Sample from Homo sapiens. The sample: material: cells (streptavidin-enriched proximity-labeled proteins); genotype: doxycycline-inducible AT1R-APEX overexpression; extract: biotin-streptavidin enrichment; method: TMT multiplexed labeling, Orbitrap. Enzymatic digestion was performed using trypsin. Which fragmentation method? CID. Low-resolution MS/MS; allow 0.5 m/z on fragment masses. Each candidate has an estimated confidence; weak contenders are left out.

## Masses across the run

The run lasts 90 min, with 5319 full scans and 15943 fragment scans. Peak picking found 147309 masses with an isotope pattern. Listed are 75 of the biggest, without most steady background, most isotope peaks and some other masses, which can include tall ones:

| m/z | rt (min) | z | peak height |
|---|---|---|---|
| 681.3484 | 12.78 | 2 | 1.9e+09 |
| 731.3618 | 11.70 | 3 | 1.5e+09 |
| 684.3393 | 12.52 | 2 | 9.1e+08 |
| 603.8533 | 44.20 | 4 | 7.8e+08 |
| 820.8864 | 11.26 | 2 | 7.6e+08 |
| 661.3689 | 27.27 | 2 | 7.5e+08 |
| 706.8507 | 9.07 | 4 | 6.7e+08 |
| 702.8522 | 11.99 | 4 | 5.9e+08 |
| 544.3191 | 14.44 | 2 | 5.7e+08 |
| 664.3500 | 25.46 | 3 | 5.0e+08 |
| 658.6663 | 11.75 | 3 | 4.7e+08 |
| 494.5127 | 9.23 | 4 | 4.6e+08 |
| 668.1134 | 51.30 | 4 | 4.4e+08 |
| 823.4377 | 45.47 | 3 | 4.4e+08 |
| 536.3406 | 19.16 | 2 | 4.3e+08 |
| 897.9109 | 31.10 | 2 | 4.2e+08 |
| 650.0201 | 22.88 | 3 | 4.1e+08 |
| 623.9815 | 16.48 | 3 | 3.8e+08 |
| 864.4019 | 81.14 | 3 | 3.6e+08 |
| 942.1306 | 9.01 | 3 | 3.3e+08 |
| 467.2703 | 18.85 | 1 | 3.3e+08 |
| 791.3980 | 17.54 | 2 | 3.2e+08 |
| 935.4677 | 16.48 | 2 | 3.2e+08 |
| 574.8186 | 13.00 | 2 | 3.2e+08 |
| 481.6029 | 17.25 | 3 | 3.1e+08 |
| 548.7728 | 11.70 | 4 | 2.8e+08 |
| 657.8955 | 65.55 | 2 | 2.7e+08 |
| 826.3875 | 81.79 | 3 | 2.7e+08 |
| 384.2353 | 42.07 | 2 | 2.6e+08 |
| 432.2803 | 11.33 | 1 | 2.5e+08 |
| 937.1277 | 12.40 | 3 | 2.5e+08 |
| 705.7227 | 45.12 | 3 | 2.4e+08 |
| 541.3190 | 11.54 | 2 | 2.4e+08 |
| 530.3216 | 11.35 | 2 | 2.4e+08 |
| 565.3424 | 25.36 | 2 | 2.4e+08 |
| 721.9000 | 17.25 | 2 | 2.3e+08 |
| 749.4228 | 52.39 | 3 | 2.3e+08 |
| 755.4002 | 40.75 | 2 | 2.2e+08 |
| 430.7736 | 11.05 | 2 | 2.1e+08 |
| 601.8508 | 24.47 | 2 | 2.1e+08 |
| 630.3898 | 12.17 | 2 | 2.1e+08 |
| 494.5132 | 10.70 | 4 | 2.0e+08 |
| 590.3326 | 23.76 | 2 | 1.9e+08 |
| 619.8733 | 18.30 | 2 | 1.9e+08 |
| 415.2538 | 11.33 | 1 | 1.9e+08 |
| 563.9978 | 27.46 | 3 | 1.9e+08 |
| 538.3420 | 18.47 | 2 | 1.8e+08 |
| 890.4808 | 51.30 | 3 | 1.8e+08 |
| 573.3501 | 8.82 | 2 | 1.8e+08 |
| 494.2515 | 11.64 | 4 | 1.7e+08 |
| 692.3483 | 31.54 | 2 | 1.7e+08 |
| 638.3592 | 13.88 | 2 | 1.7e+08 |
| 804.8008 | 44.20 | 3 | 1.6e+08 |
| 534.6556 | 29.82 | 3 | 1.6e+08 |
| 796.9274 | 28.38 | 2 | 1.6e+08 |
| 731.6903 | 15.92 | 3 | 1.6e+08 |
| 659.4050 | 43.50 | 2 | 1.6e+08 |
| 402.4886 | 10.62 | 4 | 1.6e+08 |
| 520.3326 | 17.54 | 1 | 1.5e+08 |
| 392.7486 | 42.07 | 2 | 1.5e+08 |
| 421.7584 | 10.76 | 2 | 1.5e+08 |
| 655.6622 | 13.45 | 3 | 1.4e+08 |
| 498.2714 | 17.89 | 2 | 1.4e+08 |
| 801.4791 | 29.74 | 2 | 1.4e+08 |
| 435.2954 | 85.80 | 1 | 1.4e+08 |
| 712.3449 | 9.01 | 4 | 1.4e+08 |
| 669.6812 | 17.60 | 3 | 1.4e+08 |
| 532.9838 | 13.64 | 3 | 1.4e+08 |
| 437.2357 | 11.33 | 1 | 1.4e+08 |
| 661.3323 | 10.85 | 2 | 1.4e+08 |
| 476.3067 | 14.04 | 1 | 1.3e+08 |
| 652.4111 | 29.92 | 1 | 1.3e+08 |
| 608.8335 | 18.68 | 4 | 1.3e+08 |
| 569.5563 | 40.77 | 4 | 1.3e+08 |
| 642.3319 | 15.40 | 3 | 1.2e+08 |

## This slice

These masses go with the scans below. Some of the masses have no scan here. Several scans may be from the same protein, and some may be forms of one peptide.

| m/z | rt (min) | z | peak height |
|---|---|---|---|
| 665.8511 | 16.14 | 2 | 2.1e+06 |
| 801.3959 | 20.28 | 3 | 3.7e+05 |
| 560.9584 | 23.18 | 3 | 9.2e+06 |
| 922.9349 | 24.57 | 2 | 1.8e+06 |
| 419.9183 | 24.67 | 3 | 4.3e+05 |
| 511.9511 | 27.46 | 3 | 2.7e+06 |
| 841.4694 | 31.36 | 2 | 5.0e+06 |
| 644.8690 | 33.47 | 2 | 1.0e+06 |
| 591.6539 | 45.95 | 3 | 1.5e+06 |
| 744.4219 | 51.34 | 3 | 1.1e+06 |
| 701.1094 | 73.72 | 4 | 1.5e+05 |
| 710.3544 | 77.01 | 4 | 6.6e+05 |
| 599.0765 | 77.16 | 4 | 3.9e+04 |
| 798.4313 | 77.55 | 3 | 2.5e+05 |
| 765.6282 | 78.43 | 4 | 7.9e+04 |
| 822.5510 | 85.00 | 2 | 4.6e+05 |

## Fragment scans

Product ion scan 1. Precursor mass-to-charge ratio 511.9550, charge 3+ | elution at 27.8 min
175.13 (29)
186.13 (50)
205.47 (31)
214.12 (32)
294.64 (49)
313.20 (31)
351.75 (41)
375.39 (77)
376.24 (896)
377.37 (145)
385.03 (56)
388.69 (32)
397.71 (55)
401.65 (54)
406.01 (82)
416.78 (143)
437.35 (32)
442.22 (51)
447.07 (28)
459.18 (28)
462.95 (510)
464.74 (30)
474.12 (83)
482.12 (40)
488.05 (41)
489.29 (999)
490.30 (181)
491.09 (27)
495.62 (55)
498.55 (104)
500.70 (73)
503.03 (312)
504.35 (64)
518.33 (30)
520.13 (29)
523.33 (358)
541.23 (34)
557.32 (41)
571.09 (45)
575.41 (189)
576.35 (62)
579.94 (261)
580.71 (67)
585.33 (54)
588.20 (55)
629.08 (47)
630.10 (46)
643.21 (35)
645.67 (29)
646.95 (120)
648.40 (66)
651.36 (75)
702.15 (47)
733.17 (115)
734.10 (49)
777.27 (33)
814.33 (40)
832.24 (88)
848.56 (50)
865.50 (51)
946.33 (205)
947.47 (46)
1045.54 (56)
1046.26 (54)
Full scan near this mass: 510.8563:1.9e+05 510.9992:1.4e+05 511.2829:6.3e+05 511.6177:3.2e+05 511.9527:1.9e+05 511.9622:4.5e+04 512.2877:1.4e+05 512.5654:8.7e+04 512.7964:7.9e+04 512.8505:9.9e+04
Peak labels:
| m/z | ion |
|---|---|
| 376.24 | y1 |
| 377.37 | y1 M+1 |
| 416.78 | b8++ |
| 474.12 | b9++ |
| 489.29 | y2 |
| 490.30 | y2 M+1 |
| 523.33 | b10++ |
| 579.94 | b11++ |
| 651.36 | y10++ |
| 733.17 | b7 |
| 734.10 | b7 M+1 |
| 832.24 | b8 |
| 946.33 | b9 |
| 947.47 | b9 M+1 |
| 1045.54 | b10 |
Peptide matches:
* TMQGSEVVNVLK[+229.1629]: 0.99
Source protein: Programmed cell death 6-interacting protein (PDCD6IP, Q8WUM4)

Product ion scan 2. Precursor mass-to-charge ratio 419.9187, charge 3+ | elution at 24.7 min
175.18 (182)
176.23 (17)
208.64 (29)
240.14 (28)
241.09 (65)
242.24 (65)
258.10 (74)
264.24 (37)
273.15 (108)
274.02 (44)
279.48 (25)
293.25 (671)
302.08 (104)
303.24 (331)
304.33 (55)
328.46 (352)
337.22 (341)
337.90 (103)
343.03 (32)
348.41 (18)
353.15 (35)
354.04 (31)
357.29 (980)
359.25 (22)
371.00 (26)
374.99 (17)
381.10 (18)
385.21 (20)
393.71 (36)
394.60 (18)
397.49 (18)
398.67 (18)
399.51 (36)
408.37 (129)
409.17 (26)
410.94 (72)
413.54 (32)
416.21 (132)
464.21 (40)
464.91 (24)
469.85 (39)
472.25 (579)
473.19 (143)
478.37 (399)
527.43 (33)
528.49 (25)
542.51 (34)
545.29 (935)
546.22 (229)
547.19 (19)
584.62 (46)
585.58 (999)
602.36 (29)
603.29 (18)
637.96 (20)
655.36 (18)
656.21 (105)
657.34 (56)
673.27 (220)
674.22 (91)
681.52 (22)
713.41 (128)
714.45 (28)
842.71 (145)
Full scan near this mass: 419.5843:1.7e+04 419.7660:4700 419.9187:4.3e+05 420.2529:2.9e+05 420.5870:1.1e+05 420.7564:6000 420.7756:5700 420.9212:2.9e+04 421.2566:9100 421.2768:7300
Peak labels:
| m/z | ion |
|---|---|
| 175.18 | y1 |
| 273.15 | y4++ |
| 293.25 | b3++ |
| 303.24 | y2 |
| 337.22 | y5++ |
| 357.29 | b4++ |
| 359.25 | b1 |
| 393.71 | y6++ |
| 416.21 | y3 |
| 472.25 | b2 |
| 473.19 | b2 M+1 |
| 478.37 | b6++ |
| 545.29 | y4 |
| 546.22 | y4 M+1 |
| 585.58 | b3 |
| 673.27 | y5 |
| 674.22 | y5 M+1 |
| 713.41 | b4 |
| 714.45 | b4 M+1 |
| 842.71 | b5 |
Peptide matches:
* [+229.1629]-EILQEIQR: 0.75
* [+229.1629]-ELIQEIQR: 0.20
Source protein: Dystrobrevin alpha (DTNA, Q9Y4J8) (or a close relative)

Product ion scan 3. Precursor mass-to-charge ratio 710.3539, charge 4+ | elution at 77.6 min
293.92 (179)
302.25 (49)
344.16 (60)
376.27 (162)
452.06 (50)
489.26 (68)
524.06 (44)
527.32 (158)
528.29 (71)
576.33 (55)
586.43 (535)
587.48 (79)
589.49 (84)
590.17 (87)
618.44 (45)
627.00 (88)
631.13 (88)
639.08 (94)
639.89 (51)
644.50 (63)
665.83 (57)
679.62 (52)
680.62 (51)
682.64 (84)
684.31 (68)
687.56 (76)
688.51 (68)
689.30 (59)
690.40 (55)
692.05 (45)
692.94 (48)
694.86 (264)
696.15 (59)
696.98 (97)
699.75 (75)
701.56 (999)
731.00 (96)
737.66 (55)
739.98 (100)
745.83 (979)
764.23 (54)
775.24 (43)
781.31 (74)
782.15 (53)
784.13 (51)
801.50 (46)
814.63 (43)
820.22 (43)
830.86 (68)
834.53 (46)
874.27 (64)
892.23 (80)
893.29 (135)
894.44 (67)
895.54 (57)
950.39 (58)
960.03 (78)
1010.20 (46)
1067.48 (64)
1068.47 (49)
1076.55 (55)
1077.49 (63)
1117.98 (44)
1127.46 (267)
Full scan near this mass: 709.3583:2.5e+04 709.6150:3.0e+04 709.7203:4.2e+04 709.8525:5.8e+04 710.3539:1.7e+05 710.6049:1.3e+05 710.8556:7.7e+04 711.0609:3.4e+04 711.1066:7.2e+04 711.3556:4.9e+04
Peak labels:
| m/z | ion |
|---|---|
| 293.92 | y3++ |
| 376.27 | y1 |
| 586.43 | y3 |
| 587.48 | y3 M+1 |
| 590.17 | a3 or b8++ |
| 618.44 | b3 |
| 631.13 | y9++ |
| 682.64 | b10++ |
| 687.56 | y4 |
| 1010.20 | y16++ |
| 1127.46 | b18++ |
Peptide matches:
* [+229.1629]-MQEAMTQEVSDVFSDTTTPIK[+229.1629], carrying a sodium ion in place of a proton (+21.982 Da) at an undetermined site: 0.90
Source protein: Vinculin (VCL, P18206)

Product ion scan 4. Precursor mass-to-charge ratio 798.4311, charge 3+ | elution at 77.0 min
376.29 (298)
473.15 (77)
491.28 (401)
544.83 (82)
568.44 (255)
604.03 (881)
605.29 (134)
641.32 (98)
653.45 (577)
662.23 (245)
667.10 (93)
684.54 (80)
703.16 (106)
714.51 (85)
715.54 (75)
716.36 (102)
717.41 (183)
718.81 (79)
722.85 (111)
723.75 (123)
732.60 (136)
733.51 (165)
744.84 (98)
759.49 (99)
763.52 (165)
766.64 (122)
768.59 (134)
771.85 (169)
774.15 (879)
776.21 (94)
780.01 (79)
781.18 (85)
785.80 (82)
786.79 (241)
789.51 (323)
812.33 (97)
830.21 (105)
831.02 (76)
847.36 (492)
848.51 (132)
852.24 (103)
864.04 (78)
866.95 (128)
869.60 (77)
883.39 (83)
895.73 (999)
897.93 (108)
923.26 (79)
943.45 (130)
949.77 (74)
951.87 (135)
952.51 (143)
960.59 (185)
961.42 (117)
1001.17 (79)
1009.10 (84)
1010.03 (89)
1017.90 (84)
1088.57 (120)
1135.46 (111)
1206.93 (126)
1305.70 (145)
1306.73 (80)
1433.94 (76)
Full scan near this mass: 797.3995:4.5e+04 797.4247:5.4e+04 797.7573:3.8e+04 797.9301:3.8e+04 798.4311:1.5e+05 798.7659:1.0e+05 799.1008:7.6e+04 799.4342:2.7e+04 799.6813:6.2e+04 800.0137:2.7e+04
Peak labels:
| m/z | ion |
|---|---|
| 376.29 | y1 |
| 473.15 | y2-H2O |
| 491.28 | y2 |
| 544.83 | y7++ |
| 568.44 | b8++ |
| 604.03 | b9++ |
| 653.45 | b10++ |
| 662.23 | b4 |
| 716.36 | y4-NH3 |
| 717.41 | b11++ |
| 733.51 | y4 |
| 759.49 | b5 |
| 774.15 | b12++ |
| 847.36 | y5 |
| 848.51 | y5 M+1 |
| 866.95 | y13++ |
| 895.73 | b14++ |
| 951.87 | b15++ |
| 960.59 | y6 |
| 961.42 | y6 M+1 |
| 1017.90 | y16++ |
| 1088.57 | y7 |
| 1135.46 | b8 |
| 1305.70 | b10 |
| 1306.73 | b10 M+1 |
| 1433.94 | b11 |
Peptide matches:
* [+229.1629]-EGVFPDNFAVQINELDK[+229.1629]: 0.99
Source protein: CD2-associated protein (CD2AP, Q9Y5K6)

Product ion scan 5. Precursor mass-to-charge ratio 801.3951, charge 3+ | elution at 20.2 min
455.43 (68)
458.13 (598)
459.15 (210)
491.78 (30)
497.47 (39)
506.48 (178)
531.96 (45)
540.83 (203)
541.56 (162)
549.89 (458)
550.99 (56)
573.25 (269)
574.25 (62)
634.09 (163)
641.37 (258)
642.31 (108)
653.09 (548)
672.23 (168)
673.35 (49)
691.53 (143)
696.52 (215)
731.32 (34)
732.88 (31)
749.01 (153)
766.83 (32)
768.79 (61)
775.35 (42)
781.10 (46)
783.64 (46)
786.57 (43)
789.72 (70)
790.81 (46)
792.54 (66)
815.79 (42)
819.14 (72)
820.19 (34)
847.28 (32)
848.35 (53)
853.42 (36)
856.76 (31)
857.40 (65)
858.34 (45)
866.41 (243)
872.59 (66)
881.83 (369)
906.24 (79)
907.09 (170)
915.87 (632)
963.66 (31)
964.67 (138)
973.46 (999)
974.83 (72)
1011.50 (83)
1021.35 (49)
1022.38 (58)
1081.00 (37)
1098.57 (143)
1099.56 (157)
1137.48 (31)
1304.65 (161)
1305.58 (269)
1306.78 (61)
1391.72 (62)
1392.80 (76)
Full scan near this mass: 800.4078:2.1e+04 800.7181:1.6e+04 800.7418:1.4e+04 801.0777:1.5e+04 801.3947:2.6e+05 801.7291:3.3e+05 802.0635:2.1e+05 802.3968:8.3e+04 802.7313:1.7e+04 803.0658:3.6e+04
Peak labels:
| m/z | ion |
|---|---|
| 455.43 | b2 |
| 458.13 | y4 |
| 459.15 | y4 M+1 |
| 506.48 | b8++ |
| 549.89 | b9++ |
| 573.25 | y5 |
| 574.25 | y5 M+1 |
| 634.09 | b11++ |
| 641.37 | b4 |
| 642.31 | b4 M+1 |
| 653.09 | y12++ |
| 672.23 | y6 |
| 673.35 | y6 M+1 |
| 691.53 | b12++ |
| 696.52 | y13++ |
| 749.01 | b13++ |
| 775.35 | y15++ |
| 792.54 | b14++ |
| 853.42 | b6 |
| 866.41 | b15++ |
| 881.83 | y17++ |
| 915.87 | b16++ |
| 973.46 | b17++ |
| 1011.50 | b8 |
| 1098.57 | b9 |
| 1304.65 | y12 |
| 1391.72 | y13 |
Peptide matches:
* K[+229.1629]PSVPDSASPADDSFVDPGER: 0.98
Source protein: SH2/SH3 adapter protein NCK1 (NCK1, P16333)

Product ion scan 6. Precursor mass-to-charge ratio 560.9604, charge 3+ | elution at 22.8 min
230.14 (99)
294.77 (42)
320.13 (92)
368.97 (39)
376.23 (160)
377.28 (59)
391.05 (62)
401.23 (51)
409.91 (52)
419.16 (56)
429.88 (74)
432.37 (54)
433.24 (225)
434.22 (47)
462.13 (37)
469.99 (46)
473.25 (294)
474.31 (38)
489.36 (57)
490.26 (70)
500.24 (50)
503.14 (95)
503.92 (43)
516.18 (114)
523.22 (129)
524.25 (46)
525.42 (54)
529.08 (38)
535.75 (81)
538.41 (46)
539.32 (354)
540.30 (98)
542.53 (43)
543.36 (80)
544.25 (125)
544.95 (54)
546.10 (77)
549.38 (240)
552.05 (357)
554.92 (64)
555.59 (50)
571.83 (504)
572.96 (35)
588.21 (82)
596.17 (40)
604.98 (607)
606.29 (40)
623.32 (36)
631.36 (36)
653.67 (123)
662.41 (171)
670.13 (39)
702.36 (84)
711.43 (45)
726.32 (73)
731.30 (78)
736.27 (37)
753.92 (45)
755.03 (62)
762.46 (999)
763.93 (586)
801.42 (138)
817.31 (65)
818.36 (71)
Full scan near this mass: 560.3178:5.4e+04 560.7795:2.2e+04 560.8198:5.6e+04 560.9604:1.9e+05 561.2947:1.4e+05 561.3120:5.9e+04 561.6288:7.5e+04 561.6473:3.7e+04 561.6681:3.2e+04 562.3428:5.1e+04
Peak labels: none
Peptide matches: not identified

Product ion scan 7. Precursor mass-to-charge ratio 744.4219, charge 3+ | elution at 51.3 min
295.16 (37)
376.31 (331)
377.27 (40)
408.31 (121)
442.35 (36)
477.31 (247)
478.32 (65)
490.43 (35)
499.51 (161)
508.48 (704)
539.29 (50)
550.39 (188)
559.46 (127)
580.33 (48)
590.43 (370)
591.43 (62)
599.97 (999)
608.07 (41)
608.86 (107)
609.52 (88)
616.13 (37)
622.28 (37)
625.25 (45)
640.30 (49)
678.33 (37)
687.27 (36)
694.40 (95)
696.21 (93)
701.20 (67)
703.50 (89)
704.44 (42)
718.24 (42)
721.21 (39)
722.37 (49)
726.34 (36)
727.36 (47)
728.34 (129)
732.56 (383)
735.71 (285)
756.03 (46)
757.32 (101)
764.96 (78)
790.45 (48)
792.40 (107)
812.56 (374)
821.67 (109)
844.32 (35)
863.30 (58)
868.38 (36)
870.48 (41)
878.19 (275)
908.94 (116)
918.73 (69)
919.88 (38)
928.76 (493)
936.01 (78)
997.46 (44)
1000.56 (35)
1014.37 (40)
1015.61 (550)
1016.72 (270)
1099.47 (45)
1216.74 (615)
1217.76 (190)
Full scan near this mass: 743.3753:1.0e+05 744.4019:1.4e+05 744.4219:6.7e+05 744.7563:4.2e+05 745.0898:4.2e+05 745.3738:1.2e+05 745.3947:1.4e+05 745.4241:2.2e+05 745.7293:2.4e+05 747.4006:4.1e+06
Peak labels:
| m/z | ion |
|---|---|
| 376.31 | y1 |
| 377.27 | y1 M+1 |
| 477.31 | y2 |
| 478.32 | y2 M+1 |
| 508.48 | y7++ or b8++ |
| 550.39 | b9-H2O++ |
| 559.46 | b9++ |
| 590.43 | y3 |
| 591.43 | y3 M+1 |
| 599.97 | b10-H2O++ |
| 608.86 | b10++ or y9++ |
| 640.30 | b4-H2O |
| 694.40 | y11++ |
| 703.50 | y4 |
| 704.44 | y4 M+1 |
| 756.03 | b13-H2O++ |
| 757.32 | b5 |
| 764.96 | b13++ |
| 790.45 | y5 |
| 812.56 | b14-H2O++ |
| 821.67 | b14++ |
| 878.19 | b15++ |
| 918.73 | y6 |
| 919.88 | y6 M+1 |
| 928.76 | b16++ |
| 1015.61 | y7 |
| 1016.72 | y7 M+1 |
| 1216.74 | b10 |
| 1217.76 | b10 M+1 |
Peptide matches:
* [+229.1629]-AIEDVSGDTVPQSILTK[+229.1629]: 0.99
Source protein: Programmed cell death 6-interacting protein (PDCD6IP, Q8WUM4)

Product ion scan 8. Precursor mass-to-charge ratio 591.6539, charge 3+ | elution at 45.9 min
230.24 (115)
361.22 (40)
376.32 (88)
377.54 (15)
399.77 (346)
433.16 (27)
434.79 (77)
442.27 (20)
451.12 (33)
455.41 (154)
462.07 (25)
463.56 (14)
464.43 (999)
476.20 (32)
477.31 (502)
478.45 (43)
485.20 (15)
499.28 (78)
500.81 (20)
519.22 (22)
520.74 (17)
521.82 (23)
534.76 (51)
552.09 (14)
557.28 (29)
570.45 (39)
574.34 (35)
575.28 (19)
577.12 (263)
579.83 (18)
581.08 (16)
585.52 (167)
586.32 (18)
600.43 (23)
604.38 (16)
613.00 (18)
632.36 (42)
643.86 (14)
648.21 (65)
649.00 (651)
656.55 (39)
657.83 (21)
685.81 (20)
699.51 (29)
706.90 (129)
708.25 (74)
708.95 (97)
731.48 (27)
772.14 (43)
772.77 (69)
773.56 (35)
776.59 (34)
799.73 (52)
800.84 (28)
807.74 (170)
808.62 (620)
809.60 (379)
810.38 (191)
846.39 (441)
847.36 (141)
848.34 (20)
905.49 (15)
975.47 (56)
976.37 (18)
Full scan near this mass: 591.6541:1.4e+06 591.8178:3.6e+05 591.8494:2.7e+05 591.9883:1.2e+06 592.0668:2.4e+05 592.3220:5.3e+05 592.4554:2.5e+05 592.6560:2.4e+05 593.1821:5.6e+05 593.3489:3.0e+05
Peak labels:
| m/z | ion |
|---|---|
| 361.22 | b1 |
| 376.32 | y1 |
| 455.41 | y6-H2O++ |
| 464.43 | y6++ |
| 477.31 | y2 |
| 478.45 | y2 M+1 |
| 499.28 | b7++ |
| 519.22 | b3 |
| 521.82 | y7++ |
| 534.76 | b8++ |
| 574.34 | y3-H2O |
| 632.36 | b4 |
| 649.00 | b10++ |
| 656.55 | y10++ |
| 699.51 | b11++ |
| 706.90 | y11++ |
| 731.48 | b5 |
| 776.59 | y5 |
| 846.39 | b6 |
| 847.36 | b6 M+1 |
Peptide matches:
* [+229.1629]-MTGLVDEAIDTK[+229.1629] plus a sodium ion in place of a proton (+21.982 Da), site not determined: 0.90
Source protein: Vinculin (VCL, P18206)

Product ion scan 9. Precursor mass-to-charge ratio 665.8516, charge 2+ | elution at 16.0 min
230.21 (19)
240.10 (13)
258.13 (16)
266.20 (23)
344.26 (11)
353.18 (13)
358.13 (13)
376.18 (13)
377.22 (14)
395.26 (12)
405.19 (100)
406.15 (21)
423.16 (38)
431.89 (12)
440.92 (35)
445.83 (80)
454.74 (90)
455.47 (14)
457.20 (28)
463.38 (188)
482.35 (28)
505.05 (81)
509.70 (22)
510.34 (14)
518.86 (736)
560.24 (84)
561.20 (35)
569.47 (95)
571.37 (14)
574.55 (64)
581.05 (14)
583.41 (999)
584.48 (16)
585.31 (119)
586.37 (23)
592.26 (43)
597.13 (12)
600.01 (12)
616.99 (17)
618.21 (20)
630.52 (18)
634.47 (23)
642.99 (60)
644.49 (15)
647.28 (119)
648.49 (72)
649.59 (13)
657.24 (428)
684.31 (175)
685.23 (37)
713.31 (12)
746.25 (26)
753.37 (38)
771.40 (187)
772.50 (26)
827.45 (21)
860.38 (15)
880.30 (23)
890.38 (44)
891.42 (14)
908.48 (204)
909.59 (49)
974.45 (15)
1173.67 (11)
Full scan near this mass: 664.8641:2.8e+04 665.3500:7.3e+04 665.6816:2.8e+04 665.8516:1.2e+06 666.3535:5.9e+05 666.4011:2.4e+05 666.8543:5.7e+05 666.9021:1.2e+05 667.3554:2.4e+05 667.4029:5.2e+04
Peak labels:
| m/z | ion |
|---|---|
| 405.19 | y3-H2O |
| 423.16 | y3 |
| 454.74 | b6++ |
| 457.20 | b2 |
| 518.86 | b7++ |
| 560.24 | y4 |
| 561.20 | y4 M+1 |
| 583.41 | b8++ |
| 585.31 | b3 |
| 586.37 | b3 M+1 |
| 647.28 | y5 |
| 657.24 | precursor-H2O++ |
| 684.31 | b4 |
| 685.23 | b4 M+1 |
| 746.25 | y6 |
| 753.37 | b5-H2O |
| 771.40 | b5 |
| 772.50 | b5 M+1 |
| 890.38 | b6-H2O |
| 908.48 | b6 |
| 909.59 | b6 M+1 |
Peptide matches:
* [+229.1629]-NIQVSHQEF: 0.99
Source protein: Programmed cell death 6-interacting protein (PDCD6IP, Q8WUM4)

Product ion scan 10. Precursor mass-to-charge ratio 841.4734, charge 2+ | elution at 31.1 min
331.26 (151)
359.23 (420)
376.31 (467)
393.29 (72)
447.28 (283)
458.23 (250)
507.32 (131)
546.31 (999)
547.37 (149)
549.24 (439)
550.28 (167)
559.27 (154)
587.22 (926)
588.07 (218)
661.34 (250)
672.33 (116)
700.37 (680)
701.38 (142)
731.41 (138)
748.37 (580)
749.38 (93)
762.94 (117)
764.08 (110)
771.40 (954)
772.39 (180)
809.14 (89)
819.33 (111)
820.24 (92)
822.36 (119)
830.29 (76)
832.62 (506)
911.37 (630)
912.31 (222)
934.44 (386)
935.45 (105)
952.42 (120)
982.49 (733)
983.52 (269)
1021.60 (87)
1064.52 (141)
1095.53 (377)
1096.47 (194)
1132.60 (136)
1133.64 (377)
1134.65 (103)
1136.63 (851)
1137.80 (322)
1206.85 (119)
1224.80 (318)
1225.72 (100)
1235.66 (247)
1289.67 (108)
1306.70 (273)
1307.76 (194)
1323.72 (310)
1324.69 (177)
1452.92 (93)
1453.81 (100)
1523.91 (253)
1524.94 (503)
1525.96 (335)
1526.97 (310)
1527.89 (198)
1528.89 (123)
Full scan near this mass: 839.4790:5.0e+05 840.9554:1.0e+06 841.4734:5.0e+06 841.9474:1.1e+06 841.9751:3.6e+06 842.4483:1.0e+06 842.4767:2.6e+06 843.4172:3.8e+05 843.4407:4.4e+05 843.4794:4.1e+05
Peak labels:
| m/z | ion |
|---|---|
| 331.26 | a1 |
| 359.23 | b1 |
| 376.31 | y1 |
| 447.28 | y2 |
| 458.23 | b2 |
| 546.31 | y3 |
| 547.37 | y3 M+1 |
| 559.27 | a3 |
| 587.22 | b3 |
| 588.07 | b3 M+1 |
| 661.34 | y4 |
| 672.33 | a4 |
| 700.37 | b4 |
| 701.38 | b4 M+1 |
| 731.41 | y5-NH3 |
| 748.37 | y5 |
| 749.38 | y5 M+1 |
| 771.40 | b5 |
| 772.39 | b5 M+1 |
| 832.62 | precursor-H2O++ |
| 911.37 | y6 |
| 912.31 | y6 M+1 |
| 934.44 | b6 |
| 935.45 | b6 M+1 |
| 982.49 | y7 |
| 983.52 | y7 M+1 |
| 1021.60 | b7 |
| 1095.53 | y8 |
| 1096.47 | y8 M+1 |
| 1136.63 | b8 |
| 1137.80 | b8 M+1 |
| 1224.80 | y9 |
| 1225.72 | y9 M+1 |
| 1235.66 | b9 |
| 1306.70 | b10 or y10-NH3 |
| 1323.72 | y10 |
| 1324.69 | y10 M+1 |
Peptide matches:
* [+229.1629]-EVEIAYSDVAK[+229.1629]: 0.99
Source protein: Chloride intracellular channel protein 4 (CLIC4, Q9Y696)

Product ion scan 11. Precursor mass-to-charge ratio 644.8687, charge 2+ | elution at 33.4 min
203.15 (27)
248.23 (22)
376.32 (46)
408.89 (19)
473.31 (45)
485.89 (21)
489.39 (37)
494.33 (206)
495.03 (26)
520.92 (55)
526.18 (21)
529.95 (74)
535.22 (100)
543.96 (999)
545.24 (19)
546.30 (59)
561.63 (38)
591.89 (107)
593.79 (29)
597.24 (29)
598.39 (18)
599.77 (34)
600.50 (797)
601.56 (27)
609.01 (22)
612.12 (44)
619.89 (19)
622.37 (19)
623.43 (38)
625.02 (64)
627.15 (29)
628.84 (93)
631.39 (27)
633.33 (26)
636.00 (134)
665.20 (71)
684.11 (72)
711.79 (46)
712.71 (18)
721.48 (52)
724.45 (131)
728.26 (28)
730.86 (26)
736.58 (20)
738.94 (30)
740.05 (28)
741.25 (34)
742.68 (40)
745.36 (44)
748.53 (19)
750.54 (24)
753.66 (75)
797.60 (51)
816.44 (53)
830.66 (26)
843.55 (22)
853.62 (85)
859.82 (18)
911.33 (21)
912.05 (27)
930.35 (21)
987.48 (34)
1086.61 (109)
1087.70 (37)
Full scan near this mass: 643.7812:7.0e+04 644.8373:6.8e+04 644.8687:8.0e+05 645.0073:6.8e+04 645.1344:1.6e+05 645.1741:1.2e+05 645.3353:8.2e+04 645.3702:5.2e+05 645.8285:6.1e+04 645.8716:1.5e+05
Peak labels:
| m/z | ion |
|---|---|
| 203.15 | y2 |
| 473.31 | y5 |
| 636.00 | precursor-H2O++ |
| 745.36 | b5 |
| 816.44 | b6 |
| 987.48 | b8 |
| 1086.61 | b9 |
| 1087.70 | b9 M+1 |
Peptide matches:
* [+229.1629]-EATTLANGVLA: 0.99
Source protein: Programmed cell death 6-interacting protein (PDCD6IP, Q8WUM4)

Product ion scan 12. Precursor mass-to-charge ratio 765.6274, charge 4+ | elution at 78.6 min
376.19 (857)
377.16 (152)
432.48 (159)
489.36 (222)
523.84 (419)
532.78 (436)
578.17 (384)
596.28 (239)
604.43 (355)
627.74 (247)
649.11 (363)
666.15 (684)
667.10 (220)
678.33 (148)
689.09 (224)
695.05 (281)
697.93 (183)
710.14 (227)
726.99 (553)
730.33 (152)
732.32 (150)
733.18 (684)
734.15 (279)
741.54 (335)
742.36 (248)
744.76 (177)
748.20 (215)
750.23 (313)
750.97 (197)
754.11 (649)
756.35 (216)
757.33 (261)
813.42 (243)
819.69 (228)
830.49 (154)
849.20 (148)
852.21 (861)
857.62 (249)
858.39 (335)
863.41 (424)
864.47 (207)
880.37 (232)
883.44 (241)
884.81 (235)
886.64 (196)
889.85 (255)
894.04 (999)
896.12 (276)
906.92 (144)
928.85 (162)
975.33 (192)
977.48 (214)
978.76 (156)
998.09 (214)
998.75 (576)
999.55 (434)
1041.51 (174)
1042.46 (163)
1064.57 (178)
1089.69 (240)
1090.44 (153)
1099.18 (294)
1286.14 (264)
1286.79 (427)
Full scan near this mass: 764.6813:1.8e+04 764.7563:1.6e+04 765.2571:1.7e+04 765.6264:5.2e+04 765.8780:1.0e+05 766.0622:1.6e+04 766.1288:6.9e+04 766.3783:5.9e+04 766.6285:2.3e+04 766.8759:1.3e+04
Peak labels:
| m/z | ion |
|---|---|
| 376.19 | y1 |
| 377.16 | y1 M+1 |
| 489.36 | y2 |
| 604.43 | y3 |
| 732.32 | b4-H2O |
| 733.18 | y4 |
| 734.15 | y4 M+1 |
| 750.23 | b4 |
| 819.69 | b12++ |
| 863.41 | b5 |
| 977.48 | b6 |
| 998.09 | b15++ |
| 998.75 | y15++ |
| 1064.57 | b7 |
| 1099.18 | y17++ |
| 1286.14 | b20++ |
Peptide matches:
* [+229.1629]-LDEYLNSPLPDEIDENSMEDIK[+229.1629] + a sodium ion in place of a proton (+21.982 Da) (site open): 0.40
* other: 0.60
Source protein: Chloride intracellular channel protein 4 (CLIC4, Q9Y696), if the peptide is right

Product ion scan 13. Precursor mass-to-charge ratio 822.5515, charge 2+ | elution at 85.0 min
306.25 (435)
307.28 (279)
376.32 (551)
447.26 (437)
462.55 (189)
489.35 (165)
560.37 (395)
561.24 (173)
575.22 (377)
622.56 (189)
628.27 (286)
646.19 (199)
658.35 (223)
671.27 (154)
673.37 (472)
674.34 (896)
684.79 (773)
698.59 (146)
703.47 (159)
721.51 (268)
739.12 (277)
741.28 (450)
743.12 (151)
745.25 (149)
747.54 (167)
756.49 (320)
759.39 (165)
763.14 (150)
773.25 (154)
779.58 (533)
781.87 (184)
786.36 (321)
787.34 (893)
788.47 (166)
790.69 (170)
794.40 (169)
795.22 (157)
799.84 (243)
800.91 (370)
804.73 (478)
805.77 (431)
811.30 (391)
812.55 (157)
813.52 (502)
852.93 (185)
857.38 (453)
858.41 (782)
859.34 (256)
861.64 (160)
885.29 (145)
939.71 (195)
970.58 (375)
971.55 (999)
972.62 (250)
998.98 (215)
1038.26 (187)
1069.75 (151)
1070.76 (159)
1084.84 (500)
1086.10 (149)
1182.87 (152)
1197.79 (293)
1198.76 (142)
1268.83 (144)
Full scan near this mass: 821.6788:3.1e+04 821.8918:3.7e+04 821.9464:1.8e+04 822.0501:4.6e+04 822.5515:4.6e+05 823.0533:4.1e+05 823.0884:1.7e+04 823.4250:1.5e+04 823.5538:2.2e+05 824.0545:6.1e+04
Peak labels:
| m/z | ion |
|---|---|
| 376.32 | y1 |
| 447.26 | y2 |
| 560.37 | y3 |
| 561.24 | y3 M+1 |
| 575.22 | b3 |
| 673.37 | y4 |
| 674.34 | b4 |
| 759.39 | a5 |
| 786.36 | y5 |
| 787.34 | b5 |
| 788.47 | b5 M+1 |
| 813.52 | precursor-H2O++ |
| 857.38 | y6 |
| 858.41 | b6 |
| 859.34 | b6 M+1 |
| 970.58 | y7 |
| 971.55 | b7 |
| 972.62 | b7 M+1 |
| 1069.75 | y8 |
| 1182.87 | y9 |
| 1197.79 | b9 |
| 1198.76 | b9 M+1 |
| 1268.83 | b10 |
Peptide matches:
* [+229.1629]-TMLVLALLLAK[+229.1629]: 0.99
Source protein: BH3-interacting domain death agonist (BID, P55957)

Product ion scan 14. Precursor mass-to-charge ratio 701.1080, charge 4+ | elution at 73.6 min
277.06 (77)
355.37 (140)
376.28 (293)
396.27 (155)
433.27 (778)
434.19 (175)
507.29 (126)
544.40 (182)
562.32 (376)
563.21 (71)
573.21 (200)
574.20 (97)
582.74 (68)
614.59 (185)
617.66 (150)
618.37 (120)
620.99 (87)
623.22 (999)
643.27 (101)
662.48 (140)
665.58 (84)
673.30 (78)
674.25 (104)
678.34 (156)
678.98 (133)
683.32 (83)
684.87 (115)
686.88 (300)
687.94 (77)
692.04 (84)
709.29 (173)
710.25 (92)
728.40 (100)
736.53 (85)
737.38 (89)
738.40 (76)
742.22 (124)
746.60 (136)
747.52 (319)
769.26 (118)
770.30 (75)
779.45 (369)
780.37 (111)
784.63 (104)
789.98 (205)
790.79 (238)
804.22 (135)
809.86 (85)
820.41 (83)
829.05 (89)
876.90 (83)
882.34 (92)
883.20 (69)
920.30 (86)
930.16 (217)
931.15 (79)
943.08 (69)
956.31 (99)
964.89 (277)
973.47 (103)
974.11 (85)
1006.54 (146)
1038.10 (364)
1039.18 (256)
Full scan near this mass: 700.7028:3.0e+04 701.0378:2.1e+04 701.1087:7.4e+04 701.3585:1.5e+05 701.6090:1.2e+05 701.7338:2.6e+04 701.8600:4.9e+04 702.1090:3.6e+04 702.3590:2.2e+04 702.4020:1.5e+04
Peak labels:
| m/z | ion |
|---|---|
| 355.37 | y4++ |
| 376.28 | y1 |
| 433.27 | y2 |
| 434.19 | y2 M+1 |
| 544.40 | y3-H2O |
| 562.32 | y3 |
| 563.21 | y3 M+1 |
| 709.29 | y4 |
| 710.25 | y4 M+1 |
| 779.45 | y11++ |
| 804.22 | b5 |
| 829.05 | y12++ |
| 930.16 | b14++ |
| 943.08 | y14++ |
| 973.47 | b15++ |
| 1038.10 | b16-H2O++ |
Peptide matches:
* [+229.1629]-ENSPFLNNVEVEQESFFEGK[+229.1629]: 0.90
Source protein: Solute carrier family 12 member 7 (SLC12A7, Q9Y666)

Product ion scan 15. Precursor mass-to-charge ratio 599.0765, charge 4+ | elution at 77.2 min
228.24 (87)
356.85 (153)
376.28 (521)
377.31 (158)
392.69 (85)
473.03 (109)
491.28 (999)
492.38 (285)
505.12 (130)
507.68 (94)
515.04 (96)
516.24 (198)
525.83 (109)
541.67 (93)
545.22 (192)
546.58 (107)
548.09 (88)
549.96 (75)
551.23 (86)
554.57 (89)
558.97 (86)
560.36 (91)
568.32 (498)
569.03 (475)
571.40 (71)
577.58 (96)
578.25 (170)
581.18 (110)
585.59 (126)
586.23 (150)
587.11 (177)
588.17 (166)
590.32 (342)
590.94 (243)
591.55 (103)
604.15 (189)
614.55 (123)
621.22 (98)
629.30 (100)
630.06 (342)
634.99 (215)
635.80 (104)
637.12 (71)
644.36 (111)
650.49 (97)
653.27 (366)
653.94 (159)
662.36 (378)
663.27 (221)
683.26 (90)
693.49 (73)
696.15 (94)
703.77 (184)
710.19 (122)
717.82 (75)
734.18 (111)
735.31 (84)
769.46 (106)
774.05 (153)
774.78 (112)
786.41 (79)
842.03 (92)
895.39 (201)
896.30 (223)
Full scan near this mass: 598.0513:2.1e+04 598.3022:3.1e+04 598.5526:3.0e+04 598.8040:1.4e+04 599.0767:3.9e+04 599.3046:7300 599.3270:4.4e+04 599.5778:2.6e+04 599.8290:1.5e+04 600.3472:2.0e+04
Same neutral mass as scan 4, at another charge and at about the same time. Recurring here: that scan's b4, b8++, b10++, b11++, b12++, b14++, y1 and y2.
Peak labels:
| m/z | ion |
|---|---|
| 376.28 | y1 |
| 377.31 | y1 M+1 |
| 491.28 | y2 |
| 492.38 | y2 M+1 |
| 568.32 | b8++ |
| 604.15 | b9++ or y3 |
| 630.06 | y9++ |
| 644.36 | b4-H2O or b10-H2O++ |
| 653.27 | b10++ |
| 662.36 | b4 |
| 717.82 | b11++ |
| 774.05 | b12++ |
| 895.39 | b14++ |
Peptide matches:
* [+229.1629]-EGVFPDNFAVQINELDK[+229.1629]: 0.99
Source protein: CD2-associated protein (CD2AP, Q9Y5K6)

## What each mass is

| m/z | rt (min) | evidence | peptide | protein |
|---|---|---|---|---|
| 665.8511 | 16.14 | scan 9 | [+229.1629]-NIQVSHQEF | PDCD6IP |
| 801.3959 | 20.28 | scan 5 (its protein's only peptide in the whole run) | K[+229.1629]PSVPDSASPADDSFVDPGER | NCK1 (rests on one peptide) |
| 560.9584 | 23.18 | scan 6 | unassigned | - |
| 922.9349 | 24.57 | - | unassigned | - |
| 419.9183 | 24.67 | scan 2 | [+229.1629]-EILQEIQR (I or L uncertain) | DTNA (or a close relative) |
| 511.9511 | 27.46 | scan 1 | TMQGSEVVNVLK[+229.1629] | PDCD6IP |
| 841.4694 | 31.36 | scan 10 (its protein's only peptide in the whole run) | [+229.1629]-EVEIAYSDVAK[+229.1629] | CLIC4 (rests on one peptide) |
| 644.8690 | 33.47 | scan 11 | [+229.1629]-EATTLANGVLA | PDCD6IP |
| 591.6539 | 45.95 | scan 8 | [+229.1629]-MTGLVDEAIDTK[+229.1629] with a sodium ion in place of a proton (+21.982 Da) (unlocalised) | VCL |
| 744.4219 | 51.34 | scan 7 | [+229.1629]-AIEDVSGDTVPQSILTK[+229.1629] | PDCD6IP |
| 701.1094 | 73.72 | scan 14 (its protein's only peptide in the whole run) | [+229.1629]-ENSPFLNNVEVEQESFFEGK[+229.1629] | SLC12A7 (rests on one peptide) |
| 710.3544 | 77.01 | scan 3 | [+229.1629]-MQEAMTQEVSDVFSDTTTPIK[+229.1629] with a sodium ion in place of a proton (+21.982 Da) (unlocalised) | VCL |
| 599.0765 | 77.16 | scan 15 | [+229.1629]-EGVFPDNFAVQINELDK[+229.1629] | CD2AP |
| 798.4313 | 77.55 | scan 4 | [+229.1629]-EGVFPDNFAVQINELDK[+229.1629] | CD2AP |
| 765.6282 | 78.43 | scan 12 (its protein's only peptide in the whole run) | [+229.1629]-LDEYLNSPLPDEIDENSMEDIK[+229.1629] with a sodium ion in place of a proton (+21.982 Da); the site is not settled (only a guess) | CLIC4, if the peptide is right (rests on one peptide) |
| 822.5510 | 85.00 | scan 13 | [+229.1629]-TMLVLALLLAK[+229.1629] | BID |

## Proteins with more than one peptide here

- Scans 1, 7, 9 and 11: 4 peptides of Programmed cell death 6-interacting protein (PDCD6IP, Q8WUM4). These scans cover residues 387-397, 404-420, 542-553 and 628-636 of its 868 residues.
- Scans 3 and 8: 2 peptides of Vinculin (VCL, P18206). These scans cover residues 587-607 and 709-720 of its 1134 residues.